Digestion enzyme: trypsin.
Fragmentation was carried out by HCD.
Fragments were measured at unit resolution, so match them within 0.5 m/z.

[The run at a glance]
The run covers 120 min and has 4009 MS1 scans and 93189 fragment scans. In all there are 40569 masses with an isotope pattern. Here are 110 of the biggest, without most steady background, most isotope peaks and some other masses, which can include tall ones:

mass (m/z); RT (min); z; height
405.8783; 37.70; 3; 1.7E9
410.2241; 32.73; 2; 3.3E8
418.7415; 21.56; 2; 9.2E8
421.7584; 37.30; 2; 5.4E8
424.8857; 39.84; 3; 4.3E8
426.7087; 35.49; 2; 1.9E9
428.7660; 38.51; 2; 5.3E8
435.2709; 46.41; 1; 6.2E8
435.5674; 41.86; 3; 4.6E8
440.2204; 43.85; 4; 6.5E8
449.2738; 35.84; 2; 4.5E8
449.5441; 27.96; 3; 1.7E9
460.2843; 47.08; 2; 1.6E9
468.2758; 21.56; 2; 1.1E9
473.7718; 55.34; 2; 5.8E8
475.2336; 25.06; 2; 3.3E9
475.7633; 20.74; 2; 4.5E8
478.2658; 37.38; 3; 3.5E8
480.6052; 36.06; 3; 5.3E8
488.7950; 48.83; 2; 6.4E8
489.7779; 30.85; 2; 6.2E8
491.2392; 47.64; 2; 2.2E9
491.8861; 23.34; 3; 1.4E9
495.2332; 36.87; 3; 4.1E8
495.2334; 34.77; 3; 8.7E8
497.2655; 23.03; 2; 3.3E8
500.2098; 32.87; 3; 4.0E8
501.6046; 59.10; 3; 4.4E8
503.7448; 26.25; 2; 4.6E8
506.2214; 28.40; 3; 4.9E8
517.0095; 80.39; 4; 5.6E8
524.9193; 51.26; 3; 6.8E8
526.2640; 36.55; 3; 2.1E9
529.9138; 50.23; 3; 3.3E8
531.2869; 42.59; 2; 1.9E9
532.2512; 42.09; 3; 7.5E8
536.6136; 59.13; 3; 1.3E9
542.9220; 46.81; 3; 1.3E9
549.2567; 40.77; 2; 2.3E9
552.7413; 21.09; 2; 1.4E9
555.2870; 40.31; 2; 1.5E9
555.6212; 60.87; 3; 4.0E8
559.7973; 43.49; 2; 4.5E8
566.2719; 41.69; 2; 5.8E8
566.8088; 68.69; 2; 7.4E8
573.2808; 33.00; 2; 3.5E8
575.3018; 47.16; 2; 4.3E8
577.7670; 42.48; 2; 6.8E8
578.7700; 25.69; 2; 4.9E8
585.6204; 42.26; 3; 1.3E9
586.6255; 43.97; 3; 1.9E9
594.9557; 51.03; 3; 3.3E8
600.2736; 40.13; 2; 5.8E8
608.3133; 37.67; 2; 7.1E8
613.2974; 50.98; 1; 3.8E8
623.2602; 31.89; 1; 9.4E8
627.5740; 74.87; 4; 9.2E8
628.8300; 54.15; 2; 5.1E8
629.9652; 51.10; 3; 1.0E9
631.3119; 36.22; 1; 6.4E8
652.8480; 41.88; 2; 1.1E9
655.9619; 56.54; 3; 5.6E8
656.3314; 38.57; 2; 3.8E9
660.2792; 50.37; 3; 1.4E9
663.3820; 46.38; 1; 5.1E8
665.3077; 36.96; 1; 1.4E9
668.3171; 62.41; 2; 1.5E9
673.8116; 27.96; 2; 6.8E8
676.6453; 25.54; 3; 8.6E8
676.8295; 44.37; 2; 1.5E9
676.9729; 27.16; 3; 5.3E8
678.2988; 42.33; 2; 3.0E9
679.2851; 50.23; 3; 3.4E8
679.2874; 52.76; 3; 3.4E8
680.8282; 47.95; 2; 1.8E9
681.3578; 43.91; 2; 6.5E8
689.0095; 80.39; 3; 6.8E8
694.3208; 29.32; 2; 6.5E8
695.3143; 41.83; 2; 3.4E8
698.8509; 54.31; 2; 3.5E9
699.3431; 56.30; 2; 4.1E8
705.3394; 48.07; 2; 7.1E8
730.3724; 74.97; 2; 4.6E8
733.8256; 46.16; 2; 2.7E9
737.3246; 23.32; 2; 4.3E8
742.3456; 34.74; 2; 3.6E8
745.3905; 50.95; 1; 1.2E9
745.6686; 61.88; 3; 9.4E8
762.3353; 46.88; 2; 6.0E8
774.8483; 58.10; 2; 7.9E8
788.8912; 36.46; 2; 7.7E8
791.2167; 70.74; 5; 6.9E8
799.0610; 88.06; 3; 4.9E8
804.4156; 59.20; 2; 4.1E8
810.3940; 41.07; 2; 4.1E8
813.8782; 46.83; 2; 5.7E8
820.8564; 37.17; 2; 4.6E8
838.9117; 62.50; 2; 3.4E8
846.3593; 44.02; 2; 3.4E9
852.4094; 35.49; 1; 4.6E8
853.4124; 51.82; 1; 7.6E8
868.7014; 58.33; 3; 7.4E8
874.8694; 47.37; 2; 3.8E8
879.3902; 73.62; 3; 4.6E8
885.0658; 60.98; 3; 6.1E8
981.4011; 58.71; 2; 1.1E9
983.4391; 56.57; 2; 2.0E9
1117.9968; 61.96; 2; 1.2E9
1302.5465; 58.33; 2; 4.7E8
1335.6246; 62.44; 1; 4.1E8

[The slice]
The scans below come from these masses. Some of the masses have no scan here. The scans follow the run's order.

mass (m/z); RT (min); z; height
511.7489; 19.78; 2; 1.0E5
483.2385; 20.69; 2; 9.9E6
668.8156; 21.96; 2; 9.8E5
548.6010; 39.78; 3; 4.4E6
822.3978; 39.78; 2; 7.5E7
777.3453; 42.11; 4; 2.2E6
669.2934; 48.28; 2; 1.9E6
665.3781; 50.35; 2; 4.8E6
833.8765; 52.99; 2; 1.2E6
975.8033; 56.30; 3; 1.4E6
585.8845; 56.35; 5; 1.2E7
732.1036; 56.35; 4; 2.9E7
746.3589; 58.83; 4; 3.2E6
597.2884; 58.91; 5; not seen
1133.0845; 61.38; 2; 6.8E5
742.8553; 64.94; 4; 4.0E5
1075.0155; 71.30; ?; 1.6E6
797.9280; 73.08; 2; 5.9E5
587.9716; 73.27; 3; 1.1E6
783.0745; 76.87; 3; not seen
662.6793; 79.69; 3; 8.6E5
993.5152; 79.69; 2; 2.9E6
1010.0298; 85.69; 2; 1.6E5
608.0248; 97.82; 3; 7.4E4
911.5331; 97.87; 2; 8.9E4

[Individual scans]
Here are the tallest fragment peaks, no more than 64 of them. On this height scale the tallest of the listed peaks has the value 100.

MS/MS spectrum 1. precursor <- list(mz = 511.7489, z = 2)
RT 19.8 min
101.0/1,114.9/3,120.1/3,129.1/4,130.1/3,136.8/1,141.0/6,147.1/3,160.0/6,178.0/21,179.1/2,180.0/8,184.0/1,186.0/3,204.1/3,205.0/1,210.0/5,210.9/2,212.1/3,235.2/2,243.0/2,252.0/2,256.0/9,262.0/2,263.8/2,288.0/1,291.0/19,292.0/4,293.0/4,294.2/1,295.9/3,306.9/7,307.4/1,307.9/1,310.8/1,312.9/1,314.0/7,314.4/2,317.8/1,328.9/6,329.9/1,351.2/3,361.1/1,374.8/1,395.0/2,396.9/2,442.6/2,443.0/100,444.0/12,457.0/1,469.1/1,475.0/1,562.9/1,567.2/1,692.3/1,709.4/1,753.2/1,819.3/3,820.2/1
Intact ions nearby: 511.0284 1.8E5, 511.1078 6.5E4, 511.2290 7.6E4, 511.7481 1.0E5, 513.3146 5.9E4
What each peak is:
147.1  y1
204.1  y2
351.2  y3
291.0  y5^2
314.0  b2
129.1  y1-H2O
120.1  imm. F
Likeliest peptide: [+57.0215]-KQQDDFGK
Confidence: very weak, 20%
Next best: K[+57.0215]QQDDFGK [very weak, 15%]
The doubt is over which residue is modified.

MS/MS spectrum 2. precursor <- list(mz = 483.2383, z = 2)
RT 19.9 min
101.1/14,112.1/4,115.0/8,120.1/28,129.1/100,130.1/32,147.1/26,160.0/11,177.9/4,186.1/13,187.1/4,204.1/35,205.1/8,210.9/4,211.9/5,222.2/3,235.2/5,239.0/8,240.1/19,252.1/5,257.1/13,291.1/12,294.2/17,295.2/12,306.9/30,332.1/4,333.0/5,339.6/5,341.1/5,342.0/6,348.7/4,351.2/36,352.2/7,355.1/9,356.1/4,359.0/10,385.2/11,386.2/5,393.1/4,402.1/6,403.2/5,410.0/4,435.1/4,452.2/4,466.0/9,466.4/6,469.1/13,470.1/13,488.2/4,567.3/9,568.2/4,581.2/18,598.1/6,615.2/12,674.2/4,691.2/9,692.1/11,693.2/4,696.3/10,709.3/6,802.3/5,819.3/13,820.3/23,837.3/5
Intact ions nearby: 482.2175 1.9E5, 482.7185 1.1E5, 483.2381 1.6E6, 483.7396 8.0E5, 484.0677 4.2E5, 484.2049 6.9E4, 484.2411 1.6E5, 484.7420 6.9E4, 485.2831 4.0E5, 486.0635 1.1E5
What each peak is:
147.1  y1
204.1  y2
351.2  y3
466.0  y4
581.2  y5
291.1  y5^2
709.3  y6
355.1  y6^2
837.3  y7
257.1  b2
385.2  b3
615.2  b5
819.3  b7
129.1  y1-H2O
186.1  y2-H2O
691.2  y6-H2O
820.3  y7-NH3
240.1  b2-NH3
598.1  b5-NH3
802.3  b7-NH3
101.1  a1
120.1  imm. F
352.2  y3 M+1
Likeliest peptide: KQQDDFGK
Confidence: very strong, 99%

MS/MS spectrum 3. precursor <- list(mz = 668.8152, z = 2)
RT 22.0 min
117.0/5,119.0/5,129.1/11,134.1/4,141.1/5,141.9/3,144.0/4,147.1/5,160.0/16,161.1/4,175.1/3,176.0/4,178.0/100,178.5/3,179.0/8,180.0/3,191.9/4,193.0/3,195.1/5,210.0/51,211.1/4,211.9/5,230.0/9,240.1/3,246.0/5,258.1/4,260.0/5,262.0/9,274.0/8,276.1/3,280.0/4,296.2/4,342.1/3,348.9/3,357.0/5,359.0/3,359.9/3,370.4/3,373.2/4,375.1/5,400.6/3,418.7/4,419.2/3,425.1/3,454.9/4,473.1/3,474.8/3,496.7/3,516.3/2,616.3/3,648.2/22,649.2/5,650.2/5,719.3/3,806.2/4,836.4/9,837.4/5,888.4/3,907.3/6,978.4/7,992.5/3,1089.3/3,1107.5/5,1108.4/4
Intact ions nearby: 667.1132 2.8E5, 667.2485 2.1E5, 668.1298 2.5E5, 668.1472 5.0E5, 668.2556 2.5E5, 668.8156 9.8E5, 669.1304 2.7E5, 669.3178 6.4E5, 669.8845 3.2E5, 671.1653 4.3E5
What each peak is:
147.1  y1
719.3  y6
907.3  y8
978.4  y9
1107.5  y10
230.0  b2
359.0  b3
129.1  y1-H2O
342.1  b3-NH3
1108.4  y10 M+1
Likeliest peptide: TQEATSEDSQLK
Confidence: strong, 90%

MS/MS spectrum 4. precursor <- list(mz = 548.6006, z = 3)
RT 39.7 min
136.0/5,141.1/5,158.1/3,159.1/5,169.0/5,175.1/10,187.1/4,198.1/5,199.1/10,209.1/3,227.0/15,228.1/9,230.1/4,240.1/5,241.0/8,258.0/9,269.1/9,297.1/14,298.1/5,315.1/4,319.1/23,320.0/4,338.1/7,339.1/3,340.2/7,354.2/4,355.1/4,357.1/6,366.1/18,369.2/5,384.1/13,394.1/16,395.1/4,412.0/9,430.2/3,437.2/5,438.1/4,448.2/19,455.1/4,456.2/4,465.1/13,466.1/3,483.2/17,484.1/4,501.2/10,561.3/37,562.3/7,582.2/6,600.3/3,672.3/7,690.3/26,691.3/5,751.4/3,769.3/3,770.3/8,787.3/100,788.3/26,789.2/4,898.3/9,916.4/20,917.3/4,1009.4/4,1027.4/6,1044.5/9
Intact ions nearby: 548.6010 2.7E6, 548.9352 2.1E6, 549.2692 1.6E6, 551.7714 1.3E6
What each peak is:
175.1  y1
319.1  y3
448.2  y4
561.3  y5
690.3  y6
787.3  y7
394.1  y7^2
916.4  y8
1044.5  y9
187.1  b2
315.1  b4
501.2  b6
600.3  b7
430.2  y4-H2O
672.3  y6-H2O
769.3  y7-H2O
770.3  y7-NH3
1027.4  y9-NH3
169.0  b2-H2O
227.0  b3-NH3
297.1  b4-H2O
384.1  b5-H2O
483.2  b6-H2O
582.2  b7-H2O
159.1  a2
484.1  b6-H2O M+1
562.3  y5 M+1
691.3  y6 M+1
788.3  y7 M+1
917.3  y8 M+1
Likeliest peptide: EGGASVVQEPELEGSR
Confidence: very strong, 98%

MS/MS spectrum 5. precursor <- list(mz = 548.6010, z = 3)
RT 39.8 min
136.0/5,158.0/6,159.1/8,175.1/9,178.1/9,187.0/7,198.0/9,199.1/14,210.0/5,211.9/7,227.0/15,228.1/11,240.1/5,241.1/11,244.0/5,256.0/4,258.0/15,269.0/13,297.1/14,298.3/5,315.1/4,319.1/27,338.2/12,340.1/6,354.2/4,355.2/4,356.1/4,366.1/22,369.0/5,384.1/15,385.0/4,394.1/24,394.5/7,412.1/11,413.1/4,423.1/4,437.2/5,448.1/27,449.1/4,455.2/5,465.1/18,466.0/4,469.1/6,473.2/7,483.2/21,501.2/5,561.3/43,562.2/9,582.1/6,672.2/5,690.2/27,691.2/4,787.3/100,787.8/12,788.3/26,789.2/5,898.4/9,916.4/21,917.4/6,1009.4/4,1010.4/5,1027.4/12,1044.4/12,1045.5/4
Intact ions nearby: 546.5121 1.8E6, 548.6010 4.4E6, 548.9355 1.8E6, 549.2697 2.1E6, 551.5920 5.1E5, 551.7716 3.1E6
The same precursor as scan 4 and at about the same time. The peaks in common include that scan's y3, y4, y5, y6, y7, y7^2, y8 and y9.
What each peak is:
175.1  y1
319.1  y3
448.1  y4
561.3  y5
690.2  y6
787.3  y7
394.1  y7^2
916.4  y8
1044.4  y9
187.0  b2
244.0  b3
315.1  b4
501.2  b6
672.2  y6-H2O
898.4  y8-H2O
1027.4  y9-NH3
297.1  b4-H2O
384.1  b5-H2O
483.2  b6-H2O
582.1  b7-H2O
159.1  a2
385.0  b5-H2O M+1
449.1  y4 M+1
562.2  y5 M+1
691.2  y6 M+1
917.4  y8 M+1
1045.5  y9 M+1
Likeliest peptide: EGGASVVQEPELEGSR
Confidence: very strong, 99%

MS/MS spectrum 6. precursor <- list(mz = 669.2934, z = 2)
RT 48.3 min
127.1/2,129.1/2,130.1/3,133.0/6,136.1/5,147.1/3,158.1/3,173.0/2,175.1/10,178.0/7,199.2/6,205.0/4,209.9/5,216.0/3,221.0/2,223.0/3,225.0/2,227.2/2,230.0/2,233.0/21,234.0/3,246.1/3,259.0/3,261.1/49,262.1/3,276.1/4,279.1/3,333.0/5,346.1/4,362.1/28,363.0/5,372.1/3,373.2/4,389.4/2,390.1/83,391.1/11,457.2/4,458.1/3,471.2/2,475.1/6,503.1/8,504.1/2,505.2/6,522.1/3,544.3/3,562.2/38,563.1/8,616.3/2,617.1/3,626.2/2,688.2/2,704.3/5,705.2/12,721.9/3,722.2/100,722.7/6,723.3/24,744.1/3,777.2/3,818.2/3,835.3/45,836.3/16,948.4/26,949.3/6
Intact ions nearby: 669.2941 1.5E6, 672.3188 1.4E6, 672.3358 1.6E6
What each peak is:
175.1  y1
276.1  y2
505.2  y4
562.2  y5
722.2  y6
835.3  y7
261.1  b2
503.1  b4
616.3  b5
158.1  y1-NH3
544.3  y5-H2O
704.3  y6-H2O
705.2  y6-NH3
233.0  a2
362.1  a3
390.1  b3 or y3
948.4  y8 or b8
136.1  imm. Y
504.1  b4 M+1
563.1  y5 M+1
836.3  y7 M+1
Likeliest peptide: N[-17.0265]YELLC[+57.0215]GDNTR
Confidence: moderate, 75%

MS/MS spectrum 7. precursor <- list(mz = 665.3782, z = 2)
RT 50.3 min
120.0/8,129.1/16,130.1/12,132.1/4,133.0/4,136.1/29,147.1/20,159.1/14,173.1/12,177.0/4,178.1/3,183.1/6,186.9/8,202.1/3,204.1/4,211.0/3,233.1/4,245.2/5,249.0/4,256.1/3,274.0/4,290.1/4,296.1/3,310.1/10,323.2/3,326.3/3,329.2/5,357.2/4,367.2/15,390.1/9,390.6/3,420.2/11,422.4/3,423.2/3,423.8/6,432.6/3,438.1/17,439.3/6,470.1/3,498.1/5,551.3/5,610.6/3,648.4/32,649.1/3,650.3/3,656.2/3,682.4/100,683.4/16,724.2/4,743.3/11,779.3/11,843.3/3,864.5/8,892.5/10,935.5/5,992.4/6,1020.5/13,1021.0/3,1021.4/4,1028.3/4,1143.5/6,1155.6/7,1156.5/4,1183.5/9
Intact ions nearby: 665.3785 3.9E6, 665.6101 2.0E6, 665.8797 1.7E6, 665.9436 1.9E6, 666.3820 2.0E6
What each peak is:
147.1  y1
438.1  y4
551.3  y5
648.4  y6
682.4  b6
779.3  b7
390.1  b7^2
892.5  b8
1183.5  b11
420.2  y4-H2O
864.5  a8
129.1  a1 or y1-H2O
439.3  y4 M+1
683.4  b6 M+1
Likeliest peptide: RSRPGQPLHGPK
Confidence: strong, 85%

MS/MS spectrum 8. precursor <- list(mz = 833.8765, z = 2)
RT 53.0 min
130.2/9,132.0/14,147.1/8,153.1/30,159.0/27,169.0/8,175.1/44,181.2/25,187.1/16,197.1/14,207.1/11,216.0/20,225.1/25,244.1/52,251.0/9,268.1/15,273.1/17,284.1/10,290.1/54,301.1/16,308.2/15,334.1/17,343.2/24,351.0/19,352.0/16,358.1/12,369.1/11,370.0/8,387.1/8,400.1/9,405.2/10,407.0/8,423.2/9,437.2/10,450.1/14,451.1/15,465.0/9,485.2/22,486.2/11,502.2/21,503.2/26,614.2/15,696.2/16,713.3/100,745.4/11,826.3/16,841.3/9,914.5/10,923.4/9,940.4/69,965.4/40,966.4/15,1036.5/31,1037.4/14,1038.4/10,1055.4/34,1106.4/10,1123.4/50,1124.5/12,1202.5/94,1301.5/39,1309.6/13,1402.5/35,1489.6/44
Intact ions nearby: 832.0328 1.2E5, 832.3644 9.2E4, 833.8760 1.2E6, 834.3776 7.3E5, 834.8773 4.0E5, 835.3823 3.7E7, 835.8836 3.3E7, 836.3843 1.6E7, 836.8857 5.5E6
What each peak is:
147.1  y1
343.2  y3
503.2  y4
745.4  y6
965.4  y8
1036.5  y9
1123.4  y10
1309.6  y11
244.1  b2
358.1  b3
485.2  y4-H2O
216.0  a2
614.2  b5-NH3 or y5-NH3
159.0  imm. W
966.4  y8 M+1
1037.4  y9 M+1
1124.5  y10 M+1
Likeliest peptide: GWNWSAGYNQC[+57.0215]PVK
Confidence: very strong, 99%

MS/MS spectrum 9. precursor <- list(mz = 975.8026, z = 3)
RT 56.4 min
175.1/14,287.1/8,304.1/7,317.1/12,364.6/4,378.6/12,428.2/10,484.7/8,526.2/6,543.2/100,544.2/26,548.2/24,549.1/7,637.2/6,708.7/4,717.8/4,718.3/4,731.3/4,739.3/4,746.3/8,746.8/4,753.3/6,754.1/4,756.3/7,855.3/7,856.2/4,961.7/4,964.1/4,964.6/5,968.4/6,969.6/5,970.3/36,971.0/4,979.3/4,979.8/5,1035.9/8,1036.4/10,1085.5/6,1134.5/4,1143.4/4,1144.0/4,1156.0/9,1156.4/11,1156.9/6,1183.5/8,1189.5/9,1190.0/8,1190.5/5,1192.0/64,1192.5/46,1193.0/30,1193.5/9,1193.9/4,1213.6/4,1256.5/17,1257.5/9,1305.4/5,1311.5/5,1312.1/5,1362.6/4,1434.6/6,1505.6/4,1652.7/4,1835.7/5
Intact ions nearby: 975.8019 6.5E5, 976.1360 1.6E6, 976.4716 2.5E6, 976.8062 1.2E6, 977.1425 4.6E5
What each peak is:
175.1  y1
317.1  y3
543.2  y5
637.2  y11^2
746.3  y13^2
979.3  y17^2
1036.4  y18^2
1085.5  y19^2
1189.5  y21^2
1311.5  y23^2
304.1  b2
548.2  b4
756.3  b6
378.6  b6^2
855.3  b7
968.4  b8
484.7  b8^2
1434.6  b12
717.8  b12^2
1505.6  b13
753.3  b13^2
1652.7  b14
1134.5  b19^2
1192.0  b20^2
526.2  y5-NH3
1256.5  y11-NH3
287.1  b2-NH3
739.3  b6-NH3
428.2  y4-H2O or b7^2
544.2  y5 M+1
549.1  b4 M+1
856.2  b7 M+1
969.6  b8 M+1
1257.5  y11-NH3 M+1
Likeliest peptide: FREDAHVLYSSEAFPTNFRDPEAAR
Confidence: very strong, 99%

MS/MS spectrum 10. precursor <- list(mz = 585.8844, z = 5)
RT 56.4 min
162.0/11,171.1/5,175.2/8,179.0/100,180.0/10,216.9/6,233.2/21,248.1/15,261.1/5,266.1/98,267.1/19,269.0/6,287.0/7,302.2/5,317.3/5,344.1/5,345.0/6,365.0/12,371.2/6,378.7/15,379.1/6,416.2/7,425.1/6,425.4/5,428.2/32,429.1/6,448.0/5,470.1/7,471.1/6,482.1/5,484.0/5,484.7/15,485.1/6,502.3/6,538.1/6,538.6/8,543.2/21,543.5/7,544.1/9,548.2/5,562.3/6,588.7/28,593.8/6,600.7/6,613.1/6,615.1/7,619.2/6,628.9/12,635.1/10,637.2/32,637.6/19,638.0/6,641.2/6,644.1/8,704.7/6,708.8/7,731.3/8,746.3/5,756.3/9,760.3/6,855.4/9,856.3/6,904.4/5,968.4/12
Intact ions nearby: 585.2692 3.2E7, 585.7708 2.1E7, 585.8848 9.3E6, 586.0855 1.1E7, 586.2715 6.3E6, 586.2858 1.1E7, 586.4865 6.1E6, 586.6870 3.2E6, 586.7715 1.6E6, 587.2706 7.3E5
Same neutral mass as scan 9, in a different charge state and at about the same time. Shared peaks include scan 9's b7, b8, b8^2, y1, y3, y5, y11^2 and y13^2.
What each peak is:
175.2  y1
317.3  y3
543.2  y5
588.7  y10^2
637.2  y11^2
746.3  y13^2
548.2  b4
619.2  b5
756.3  b6
378.7  b6^2
855.4  b7
968.4  b8
484.7  b8^2
641.2  y6-NH3
416.2  b3-NH3
428.2  b7^2 or y4-H2O
856.3  b7 M+1
Likeliest peptide: FREDAHVLYSSEAFPTNFRDPEAAR
Confidence: very strong, 99%

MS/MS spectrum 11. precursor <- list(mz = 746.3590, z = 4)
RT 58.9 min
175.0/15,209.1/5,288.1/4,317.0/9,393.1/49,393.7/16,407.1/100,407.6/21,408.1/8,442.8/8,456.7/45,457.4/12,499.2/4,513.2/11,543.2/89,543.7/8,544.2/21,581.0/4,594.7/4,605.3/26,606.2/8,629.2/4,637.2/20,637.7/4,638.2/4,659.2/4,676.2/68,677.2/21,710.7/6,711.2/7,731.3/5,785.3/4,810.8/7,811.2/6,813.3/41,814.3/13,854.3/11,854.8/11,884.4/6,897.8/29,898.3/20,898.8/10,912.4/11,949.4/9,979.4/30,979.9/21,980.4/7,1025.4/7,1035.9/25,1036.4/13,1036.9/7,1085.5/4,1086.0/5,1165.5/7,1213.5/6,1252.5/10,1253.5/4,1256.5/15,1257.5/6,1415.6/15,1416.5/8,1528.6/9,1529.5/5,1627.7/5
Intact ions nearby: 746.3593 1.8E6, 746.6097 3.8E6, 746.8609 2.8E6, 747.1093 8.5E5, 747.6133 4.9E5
Compared with scan 9, the neutral mass is about 57.02 Da heavier. Recurring here: scan 9's y1, y3, y5 and y17^2. Moved by the same mass, divided by the ion's charge: that scan's b4 to 605.3, b6 to 813.3, b6^2 to 407.1, b7 to 912.4, b8 to 1025.4.
What each peak is:
175.0  y1
317.0  y3
543.2  y5
711.2  y12^2
810.8  y14^2
854.8  y15^2
897.8  y16^2
979.4  y17^2
1035.9  y18^2
605.3  b4
676.2  b5
813.3  b6
407.1  b6^2
912.4  b7
456.7  b7^2
1025.4  b8
513.2  b8^2
594.7  b9^2
1256.5  y11-NH3
659.2  b5-NH3
785.3  a6
884.4  a7
606.2  b4 M+1
677.2  b5 M+1
Likeliest peptide: [+57.0215]-FREDAHVLYSSEAFPTNFRDPEAAR
Confidence: weak, 55%
Next best: FRE[+57.0215]DAHVLYSSEAFPTNFRDPEAAR [very weak, 10%]; FRED[+57.0215]AHVLYSSEAFPTNFRDPEAAR [very weak, 10%]
The doubt is over which residue is modified.

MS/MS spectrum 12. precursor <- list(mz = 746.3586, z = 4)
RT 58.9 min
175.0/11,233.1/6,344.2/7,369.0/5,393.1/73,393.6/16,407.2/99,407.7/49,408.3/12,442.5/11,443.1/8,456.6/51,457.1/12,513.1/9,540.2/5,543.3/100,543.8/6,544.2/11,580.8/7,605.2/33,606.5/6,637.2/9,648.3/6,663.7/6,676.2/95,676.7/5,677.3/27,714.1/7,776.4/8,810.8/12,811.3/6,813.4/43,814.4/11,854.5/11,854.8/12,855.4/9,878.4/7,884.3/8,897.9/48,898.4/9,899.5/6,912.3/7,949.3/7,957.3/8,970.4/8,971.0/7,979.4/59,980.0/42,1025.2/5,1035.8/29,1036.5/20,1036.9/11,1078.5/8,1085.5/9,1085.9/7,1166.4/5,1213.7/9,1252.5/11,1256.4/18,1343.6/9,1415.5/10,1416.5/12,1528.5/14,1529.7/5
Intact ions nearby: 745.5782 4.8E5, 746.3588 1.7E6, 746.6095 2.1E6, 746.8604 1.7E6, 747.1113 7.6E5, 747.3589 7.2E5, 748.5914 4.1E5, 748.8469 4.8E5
Compared with scan 9, this peptide measures about 57.02 Da heavier. Shared peaks include scan 9's y1, y5, y11^2, y17^2 and y19^2. Moved by the same mass, divided by the ion's charge: scan 9's b4 to 605.2, b6 to 813.4, b6^2 to 407.2, b7 to 912.3, b8 to 1025.2.
What each peak is:
175.0  y1
543.3  y5
637.2  y11^2
810.8  y14^2
854.8  y15^2
897.9  y16^2
979.4  y17^2
1035.8  y18^2
1085.9  y19^2
605.2  b4
676.2  b5
813.4  b6
407.2  b6^2
912.3  b7
456.6  b7^2
1025.2  b8
513.1  b8^2
1256.4  y11-NH3
970.4  y17-H2O^2
344.2  b2-NH3
648.3  a5
Likeliest peptide: [+57.0215]-FREDAHVLYSSEAFPTNFRDPEAAR
Confidence: weak, 60%
Next best: FRE[+57.0215]DAHVLYSSEAFPTNFRDPEAAR [very weak, 5%]; FRED[+57.0215]AHVLYSSEAFPTNFRDPEAAR [very weak, 5%]
The doubt is over which residue is modified.

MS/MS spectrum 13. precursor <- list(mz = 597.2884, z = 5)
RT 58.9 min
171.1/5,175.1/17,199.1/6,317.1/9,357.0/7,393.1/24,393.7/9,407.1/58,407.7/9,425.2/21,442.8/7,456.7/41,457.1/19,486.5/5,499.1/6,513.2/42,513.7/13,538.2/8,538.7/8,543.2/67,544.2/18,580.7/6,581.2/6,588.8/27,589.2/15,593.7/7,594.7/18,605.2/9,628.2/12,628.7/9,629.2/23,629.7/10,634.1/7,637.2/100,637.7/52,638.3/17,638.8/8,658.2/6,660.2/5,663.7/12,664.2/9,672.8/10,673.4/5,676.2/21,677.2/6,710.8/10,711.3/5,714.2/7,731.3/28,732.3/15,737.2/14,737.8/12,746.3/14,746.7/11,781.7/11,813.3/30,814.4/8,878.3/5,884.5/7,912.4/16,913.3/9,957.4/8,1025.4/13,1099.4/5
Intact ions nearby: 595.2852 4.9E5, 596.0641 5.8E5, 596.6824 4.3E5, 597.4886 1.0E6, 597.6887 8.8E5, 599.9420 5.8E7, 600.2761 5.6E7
Against scan 9, the neutral mass is about 57.02 Da heavier. Shared peaks include that scan's y1, y3 and y5. Moved by the same mass, divided by the ion's charge: that scan's b4 to 605.2, b6 to 813.3, b6^2 to 407.1, b7 to 912.4, b8 to 1025.4.
What each peak is:
175.1  y1
317.1  y3
543.2  y5
538.2  y9^2
588.8  y10^2
710.8  y12^2
605.2  b4
676.2  b5
813.3  b6
407.1  b6^2
912.4  b7
456.7  b7^2
1025.4  b8
513.2  b8^2
594.7  b9^2
781.7  b13^2
884.5  a7
746.3  b12^2 or y13^2
593.7  p-H2O^5
544.2  y5 M+1
677.2  b5 M+1
913.3  b7 M+1
Likeliest peptide: [+57.0215]-FREDAHVLYSSEAFPTNFRDPEAAR
Confidence: moderate, 70%

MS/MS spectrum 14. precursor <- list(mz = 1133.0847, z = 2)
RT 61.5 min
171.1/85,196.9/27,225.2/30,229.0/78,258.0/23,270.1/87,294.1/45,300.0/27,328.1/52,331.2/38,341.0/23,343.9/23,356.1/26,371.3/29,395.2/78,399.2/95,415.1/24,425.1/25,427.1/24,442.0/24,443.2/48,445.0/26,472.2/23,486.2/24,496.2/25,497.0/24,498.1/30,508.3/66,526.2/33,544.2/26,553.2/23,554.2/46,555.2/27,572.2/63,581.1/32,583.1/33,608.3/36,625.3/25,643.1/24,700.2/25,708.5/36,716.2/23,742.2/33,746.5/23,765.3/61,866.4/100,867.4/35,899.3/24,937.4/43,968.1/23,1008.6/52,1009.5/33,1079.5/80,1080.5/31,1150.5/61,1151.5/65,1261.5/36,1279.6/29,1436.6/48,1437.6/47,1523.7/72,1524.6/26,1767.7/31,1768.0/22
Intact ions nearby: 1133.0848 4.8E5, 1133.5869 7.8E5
What each peak is:
294.1  y2
395.2  y3
508.3  y4
708.5  y6
765.3  y7
866.4  y8
937.4  y9
1008.6  y10
1079.5  y11
1150.5  y12
1436.6  y15
1523.7  y16
1767.7  y18
171.1  b2
270.1  b3
399.2  b4
498.1  b5
742.2  b7
371.3  a4
867.4  y8 M+1
1009.5  y10 M+1
1080.5  y11 M+1
1437.6  y15 M+1
1524.6  y16 M+1
Likeliest peptide: AVVEVDESGTQAAAATGTVITFK
Confidence: very strong, 99%

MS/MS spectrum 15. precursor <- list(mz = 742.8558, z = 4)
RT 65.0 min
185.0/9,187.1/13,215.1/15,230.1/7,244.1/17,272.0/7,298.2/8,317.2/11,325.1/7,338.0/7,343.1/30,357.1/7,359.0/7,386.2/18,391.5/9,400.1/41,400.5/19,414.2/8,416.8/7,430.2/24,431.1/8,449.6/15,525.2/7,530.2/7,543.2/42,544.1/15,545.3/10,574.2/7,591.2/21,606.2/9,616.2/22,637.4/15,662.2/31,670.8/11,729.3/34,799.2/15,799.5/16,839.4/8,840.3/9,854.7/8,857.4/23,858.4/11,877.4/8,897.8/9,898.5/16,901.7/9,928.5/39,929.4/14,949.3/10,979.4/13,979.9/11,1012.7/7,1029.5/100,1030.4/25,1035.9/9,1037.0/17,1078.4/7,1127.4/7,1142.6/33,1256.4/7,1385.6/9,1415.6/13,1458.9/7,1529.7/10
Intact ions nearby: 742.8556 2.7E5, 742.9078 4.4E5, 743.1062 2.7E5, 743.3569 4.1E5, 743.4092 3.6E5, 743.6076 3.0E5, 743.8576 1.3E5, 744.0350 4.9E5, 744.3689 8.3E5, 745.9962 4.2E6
Compared with scan 9, the neutral mass is about 43.01 Da heavier. Recurring here: scan 9's y3, y5, y11^2 and y17^2. Shifted by that mass, divided by the ion's charge: scan 9's b4 to 591.2, b6 to 799.2, b6^2 to 400.1.
What each peak is:
317.2  y3
543.2  y5
272.0  y5^2
637.4  y11^2
854.7  y15^2
897.8  y16^2
979.4  y17^2
1035.9  y18^2
591.2  b4
662.2  b5
799.2  b6
400.1  b6^2
449.6  b7^2
1078.4  b18^2
525.2  y5-H2O
1256.4  y11-NH3
574.2  b4-NH3
839.4  b14-H2O^2
544.1  y5 M+1
Likeliest peptide: [+43.0058]-FREDAHVLYSSEAFPTNFRDPEAAR
Confidence: moderate, 80%

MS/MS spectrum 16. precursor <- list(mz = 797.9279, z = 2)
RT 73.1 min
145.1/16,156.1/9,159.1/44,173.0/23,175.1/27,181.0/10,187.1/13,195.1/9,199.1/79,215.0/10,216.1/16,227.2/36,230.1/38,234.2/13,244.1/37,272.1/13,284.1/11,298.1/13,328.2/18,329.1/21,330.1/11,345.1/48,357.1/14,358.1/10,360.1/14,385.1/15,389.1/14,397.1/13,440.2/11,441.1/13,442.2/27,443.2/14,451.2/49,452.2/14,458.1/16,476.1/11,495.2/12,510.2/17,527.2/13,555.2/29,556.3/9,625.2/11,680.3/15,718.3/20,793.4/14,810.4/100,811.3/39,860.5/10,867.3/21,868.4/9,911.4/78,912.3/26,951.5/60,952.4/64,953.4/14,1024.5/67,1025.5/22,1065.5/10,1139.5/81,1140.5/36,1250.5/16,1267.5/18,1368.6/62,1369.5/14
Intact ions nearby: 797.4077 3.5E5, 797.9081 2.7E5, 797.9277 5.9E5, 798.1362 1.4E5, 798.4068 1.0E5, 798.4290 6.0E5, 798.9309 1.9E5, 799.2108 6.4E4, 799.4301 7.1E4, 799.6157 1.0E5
What each peak is:
175.1  y1
451.2  y3
810.4  y6
911.4  y7
1024.5  y8
1139.5  y9
1267.5  y10
1368.6  y11
227.2  b2
328.2  b3
793.4  y6-NH3
1250.5  y10-NH3
199.1  a2
452.2  y3 M+1
811.3  y6 M+1
912.3  y7 M+1
1025.5  y8 M+1
1140.5  y9 M+1
1369.5  y11 M+1
Likeliest peptide: IITQDITPFDYIR
Confidence: very strong, 99%

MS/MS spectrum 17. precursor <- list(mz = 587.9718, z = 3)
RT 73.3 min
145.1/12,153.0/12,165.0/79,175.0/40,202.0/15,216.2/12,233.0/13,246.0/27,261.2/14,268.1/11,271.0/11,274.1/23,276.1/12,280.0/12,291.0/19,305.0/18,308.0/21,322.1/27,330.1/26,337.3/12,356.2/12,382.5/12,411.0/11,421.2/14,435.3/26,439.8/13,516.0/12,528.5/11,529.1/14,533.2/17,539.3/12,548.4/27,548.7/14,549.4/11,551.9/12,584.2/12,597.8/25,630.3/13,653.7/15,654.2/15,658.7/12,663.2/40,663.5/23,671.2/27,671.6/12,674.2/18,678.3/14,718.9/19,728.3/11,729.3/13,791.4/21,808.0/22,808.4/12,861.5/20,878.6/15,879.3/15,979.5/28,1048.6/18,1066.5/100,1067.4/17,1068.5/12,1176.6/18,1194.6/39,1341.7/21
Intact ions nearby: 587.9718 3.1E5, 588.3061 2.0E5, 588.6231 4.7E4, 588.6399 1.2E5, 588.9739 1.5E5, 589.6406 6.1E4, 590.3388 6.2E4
What each peak is:
175.0  y1
322.1  y2
435.3  y3
548.4  y4
663.2  y5
791.4  y6
878.6  y7
439.8  y7^2
979.5  y8
1066.5  y9
1194.6  y10
597.8  y10^2
1341.7  y11
671.2  y11^2
808.0  y13^2
308.0  b2
421.2  b3
1176.6  y10-H2O
678.3  b5-H2O
280.0  a2
1067.4  y9 M+1
Likeliest peptide: FC[+57.0215]LFQSTSKDLLFR
Confidence: very strong, 99%

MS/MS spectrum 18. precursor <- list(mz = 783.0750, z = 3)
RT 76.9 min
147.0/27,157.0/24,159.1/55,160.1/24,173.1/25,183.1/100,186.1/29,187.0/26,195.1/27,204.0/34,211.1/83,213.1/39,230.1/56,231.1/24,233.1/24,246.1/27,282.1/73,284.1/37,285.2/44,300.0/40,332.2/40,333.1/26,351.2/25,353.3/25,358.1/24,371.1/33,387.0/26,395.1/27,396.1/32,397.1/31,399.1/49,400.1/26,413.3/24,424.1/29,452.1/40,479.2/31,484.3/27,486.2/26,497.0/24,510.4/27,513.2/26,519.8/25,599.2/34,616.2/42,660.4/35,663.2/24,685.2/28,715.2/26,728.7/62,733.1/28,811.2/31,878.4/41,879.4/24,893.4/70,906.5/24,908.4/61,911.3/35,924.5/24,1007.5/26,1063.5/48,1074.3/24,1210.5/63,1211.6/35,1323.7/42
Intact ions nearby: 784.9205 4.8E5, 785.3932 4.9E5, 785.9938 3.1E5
What each peak is:
147.0  y1
204.0  y2
332.2  y3
479.2  y4
616.2  y5
715.2  y6
358.1  y6^2
878.4  y7
1063.5  y9
1210.5  y10
1323.7  y11
211.1  b2
282.1  b3
424.1  b5
911.3  b10
186.1  y2-H2O
183.1  a2
513.2  b11^2 or y13^3
879.4  y7 M+1
1211.6  y10 M+1
Likeliest peptide: PLAAASPDSTLLFNAYVHFQGK
Confidence: very strong, 99%

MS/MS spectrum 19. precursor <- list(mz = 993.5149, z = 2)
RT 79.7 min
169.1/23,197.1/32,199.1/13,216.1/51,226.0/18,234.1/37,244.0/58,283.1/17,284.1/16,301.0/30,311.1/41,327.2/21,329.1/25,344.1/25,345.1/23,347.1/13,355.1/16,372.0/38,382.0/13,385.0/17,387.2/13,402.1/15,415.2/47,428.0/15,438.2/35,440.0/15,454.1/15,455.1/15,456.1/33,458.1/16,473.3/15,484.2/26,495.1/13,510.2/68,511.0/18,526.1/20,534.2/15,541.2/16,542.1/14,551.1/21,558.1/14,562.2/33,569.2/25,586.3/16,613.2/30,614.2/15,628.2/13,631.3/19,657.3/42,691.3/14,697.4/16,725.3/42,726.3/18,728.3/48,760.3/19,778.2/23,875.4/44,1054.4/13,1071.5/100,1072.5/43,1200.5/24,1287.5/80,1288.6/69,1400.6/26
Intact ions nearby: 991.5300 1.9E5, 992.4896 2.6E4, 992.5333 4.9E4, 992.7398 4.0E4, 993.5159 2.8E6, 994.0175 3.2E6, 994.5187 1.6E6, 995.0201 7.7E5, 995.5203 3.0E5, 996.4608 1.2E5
What each peak is:
234.1  y2
347.1  y3
510.2  y4
657.3  y5
728.3  y6
875.4  y7
1071.5  y9
1200.5  y10
1287.5  y11
1400.6  y12
329.1  b3
458.1  b4
586.3  b6
216.1  y2-H2O
197.1  b2-H2O
311.1  b3-H2O
569.2  b6-NH3
301.0  a3
511.0  y4 M+1
1072.5  y9 M+1
1288.6  y11 M+1
Likeliest peptide: LTNEGAISEPVFAFYLSK
Confidence: very strong, 99%

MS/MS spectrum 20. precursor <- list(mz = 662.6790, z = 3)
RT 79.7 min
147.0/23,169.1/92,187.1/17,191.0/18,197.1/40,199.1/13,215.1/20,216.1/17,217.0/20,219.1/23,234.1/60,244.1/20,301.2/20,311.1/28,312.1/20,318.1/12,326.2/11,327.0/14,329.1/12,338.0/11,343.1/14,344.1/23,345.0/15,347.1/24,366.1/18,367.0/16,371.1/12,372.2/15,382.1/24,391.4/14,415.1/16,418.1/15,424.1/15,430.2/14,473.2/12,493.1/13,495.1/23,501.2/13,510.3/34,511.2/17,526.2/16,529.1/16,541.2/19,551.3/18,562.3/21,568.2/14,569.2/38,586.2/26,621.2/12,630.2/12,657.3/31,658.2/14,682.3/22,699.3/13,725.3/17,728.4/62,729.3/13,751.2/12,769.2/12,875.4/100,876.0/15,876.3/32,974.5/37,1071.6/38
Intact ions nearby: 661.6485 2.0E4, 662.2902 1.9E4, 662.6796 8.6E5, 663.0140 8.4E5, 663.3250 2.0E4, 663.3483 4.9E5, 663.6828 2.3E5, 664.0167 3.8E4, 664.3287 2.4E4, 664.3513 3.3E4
The same neutral mass as scan 19, in a different charge state and at about the same time. The peaks in common include that scan's b6, y2, y3, y4, y5, y6, y7 and y9.
What each peak is:
147.0  y1
234.1  y2
347.1  y3
510.3  y4
657.3  y5
728.4  y6
875.4  y7
974.5  y8
1071.6  y9
215.1  b2
329.1  b3
586.2  b6
699.3  b7
197.1  b2-H2O
311.1  b3-H2O
568.2  b6-H2O
569.2  b6-NH3
682.3  b7-NH3
187.1  a2
301.2  a3
430.2  a4
658.2  y5 M+1
729.3  y6 M+1
Likeliest peptide: LTNEGAISEPVFAFYLSK
Confidence: very strong, 99%

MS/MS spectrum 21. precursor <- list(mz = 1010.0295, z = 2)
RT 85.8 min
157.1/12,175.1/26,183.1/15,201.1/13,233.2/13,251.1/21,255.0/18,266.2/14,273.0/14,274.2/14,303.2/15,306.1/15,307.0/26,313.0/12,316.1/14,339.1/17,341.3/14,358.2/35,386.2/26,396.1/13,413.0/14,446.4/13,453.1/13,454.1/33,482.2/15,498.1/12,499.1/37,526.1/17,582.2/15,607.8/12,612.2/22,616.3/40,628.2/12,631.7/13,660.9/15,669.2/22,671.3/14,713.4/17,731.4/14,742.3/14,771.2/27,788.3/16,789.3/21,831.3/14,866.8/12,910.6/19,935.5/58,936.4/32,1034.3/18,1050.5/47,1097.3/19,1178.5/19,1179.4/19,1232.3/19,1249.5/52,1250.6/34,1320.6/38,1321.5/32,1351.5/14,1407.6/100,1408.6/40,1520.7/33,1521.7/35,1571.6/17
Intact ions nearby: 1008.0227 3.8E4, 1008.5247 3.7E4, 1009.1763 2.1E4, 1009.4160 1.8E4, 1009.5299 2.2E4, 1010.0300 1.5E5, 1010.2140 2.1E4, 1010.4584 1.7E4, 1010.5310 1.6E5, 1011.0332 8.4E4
What each peak is:
175.1  y1
303.2  y2
616.3  y5
731.4  y6
788.3  y7
935.5  y8
1050.5  y9
1178.5  y10
1249.5  y11
1320.6  y12
660.9  y12^2
1407.6  y13
1520.7  y14
273.0  b3
386.2  b4
499.1  b5
612.2  b6
157.1  y1-H2O
713.4  y6-H2O
255.0  b3-H2O
482.2  b5-NH3
358.2  a4
671.3  a7
742.3  a8
936.4  y8 M+1
1250.6  y11 M+1
1321.5  y12 M+1
1408.6  y13 M+1
1521.7  y14 M+1
Likeliest peptide: GTNLLLSAAQDFGDITVQR
Confidence: very strong, 99%

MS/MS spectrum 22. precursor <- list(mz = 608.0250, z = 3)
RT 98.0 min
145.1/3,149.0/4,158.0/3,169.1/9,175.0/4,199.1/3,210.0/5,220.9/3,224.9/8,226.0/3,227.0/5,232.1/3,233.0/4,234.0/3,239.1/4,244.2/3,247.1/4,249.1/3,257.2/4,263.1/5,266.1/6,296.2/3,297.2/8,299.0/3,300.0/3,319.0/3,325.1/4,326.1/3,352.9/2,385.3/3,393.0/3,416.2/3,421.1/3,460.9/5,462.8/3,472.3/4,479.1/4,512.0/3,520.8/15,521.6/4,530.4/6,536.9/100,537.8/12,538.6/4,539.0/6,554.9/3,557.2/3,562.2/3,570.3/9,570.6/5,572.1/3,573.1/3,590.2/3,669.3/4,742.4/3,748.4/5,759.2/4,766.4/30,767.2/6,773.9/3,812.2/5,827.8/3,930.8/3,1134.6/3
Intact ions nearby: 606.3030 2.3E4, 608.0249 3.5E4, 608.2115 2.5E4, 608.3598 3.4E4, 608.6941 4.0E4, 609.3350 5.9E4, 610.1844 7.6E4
What each peak is:
175.0  y1
416.2  y4
257.2  y5^2
570.3  y6
669.3  y7
766.4  y8
1134.6  y12
472.3  b9^2
748.4  y8-H2O
557.2  b5-H2O
742.4  b7-NH3
520.8  b10-NH3^2
249.1  a2
767.2  y8 M+1
Likeliest peptide: EFLGQLAALLPVGPGALR
Confidence: very strong, 99%

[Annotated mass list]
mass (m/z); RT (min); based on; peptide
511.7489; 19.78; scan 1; [+57.0215]-KQQDDFGK (only a guess)
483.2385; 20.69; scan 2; KQQDDFGK
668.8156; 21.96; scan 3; TQEATSEDSQLK
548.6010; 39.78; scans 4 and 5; EGGASVVQEPELEGSR
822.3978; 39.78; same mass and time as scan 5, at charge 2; EGGASVVQEPELEGSR
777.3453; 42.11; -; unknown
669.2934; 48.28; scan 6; N[-17.0265]YELLC[+57.0215]GDNTR (uncertain)
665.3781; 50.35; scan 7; RSRPGQPLHGPK
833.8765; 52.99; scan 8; GWNWSAGYNQC[+57.0215]PVK
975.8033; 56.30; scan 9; FREDAHVLYSSEAFPTNFRDPEAAR
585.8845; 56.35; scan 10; FREDAHVLYSSEAFPTNFRDPEAAR
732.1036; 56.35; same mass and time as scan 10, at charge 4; FREDAHVLYSSEAFPTNFRDPEAAR
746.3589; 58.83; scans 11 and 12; [+57.0215]-FREDAHVLYSSEAFPTNFRDPEAAR (uncertain)
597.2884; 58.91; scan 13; [+57.0215]-FREDAHVLYSSEAFPTNFRDPEAAR (uncertain)
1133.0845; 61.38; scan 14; AVVEVDESGTQAAAATGTVITFK
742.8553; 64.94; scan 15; [+43.0058]-FREDAHVLYSSEAFPTNFRDPEAAR (uncertain)
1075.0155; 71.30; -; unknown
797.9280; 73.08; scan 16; IITQDITPFDYIR
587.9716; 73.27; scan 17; FC[+57.0215]LFQSTSKDLLFR
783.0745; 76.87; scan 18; PLAAASPDSTLLFNAYVHFQGK
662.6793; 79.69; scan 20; LTNEGAISEPVFAFYLSK
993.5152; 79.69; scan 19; LTNEGAISEPVFAFYLSK
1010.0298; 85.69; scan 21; GTNLLLSAAQDFGDITVQR
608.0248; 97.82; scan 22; EFLGQLAALLPVGPGALR
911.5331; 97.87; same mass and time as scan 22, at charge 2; EFLGQLAALLPVGPGALR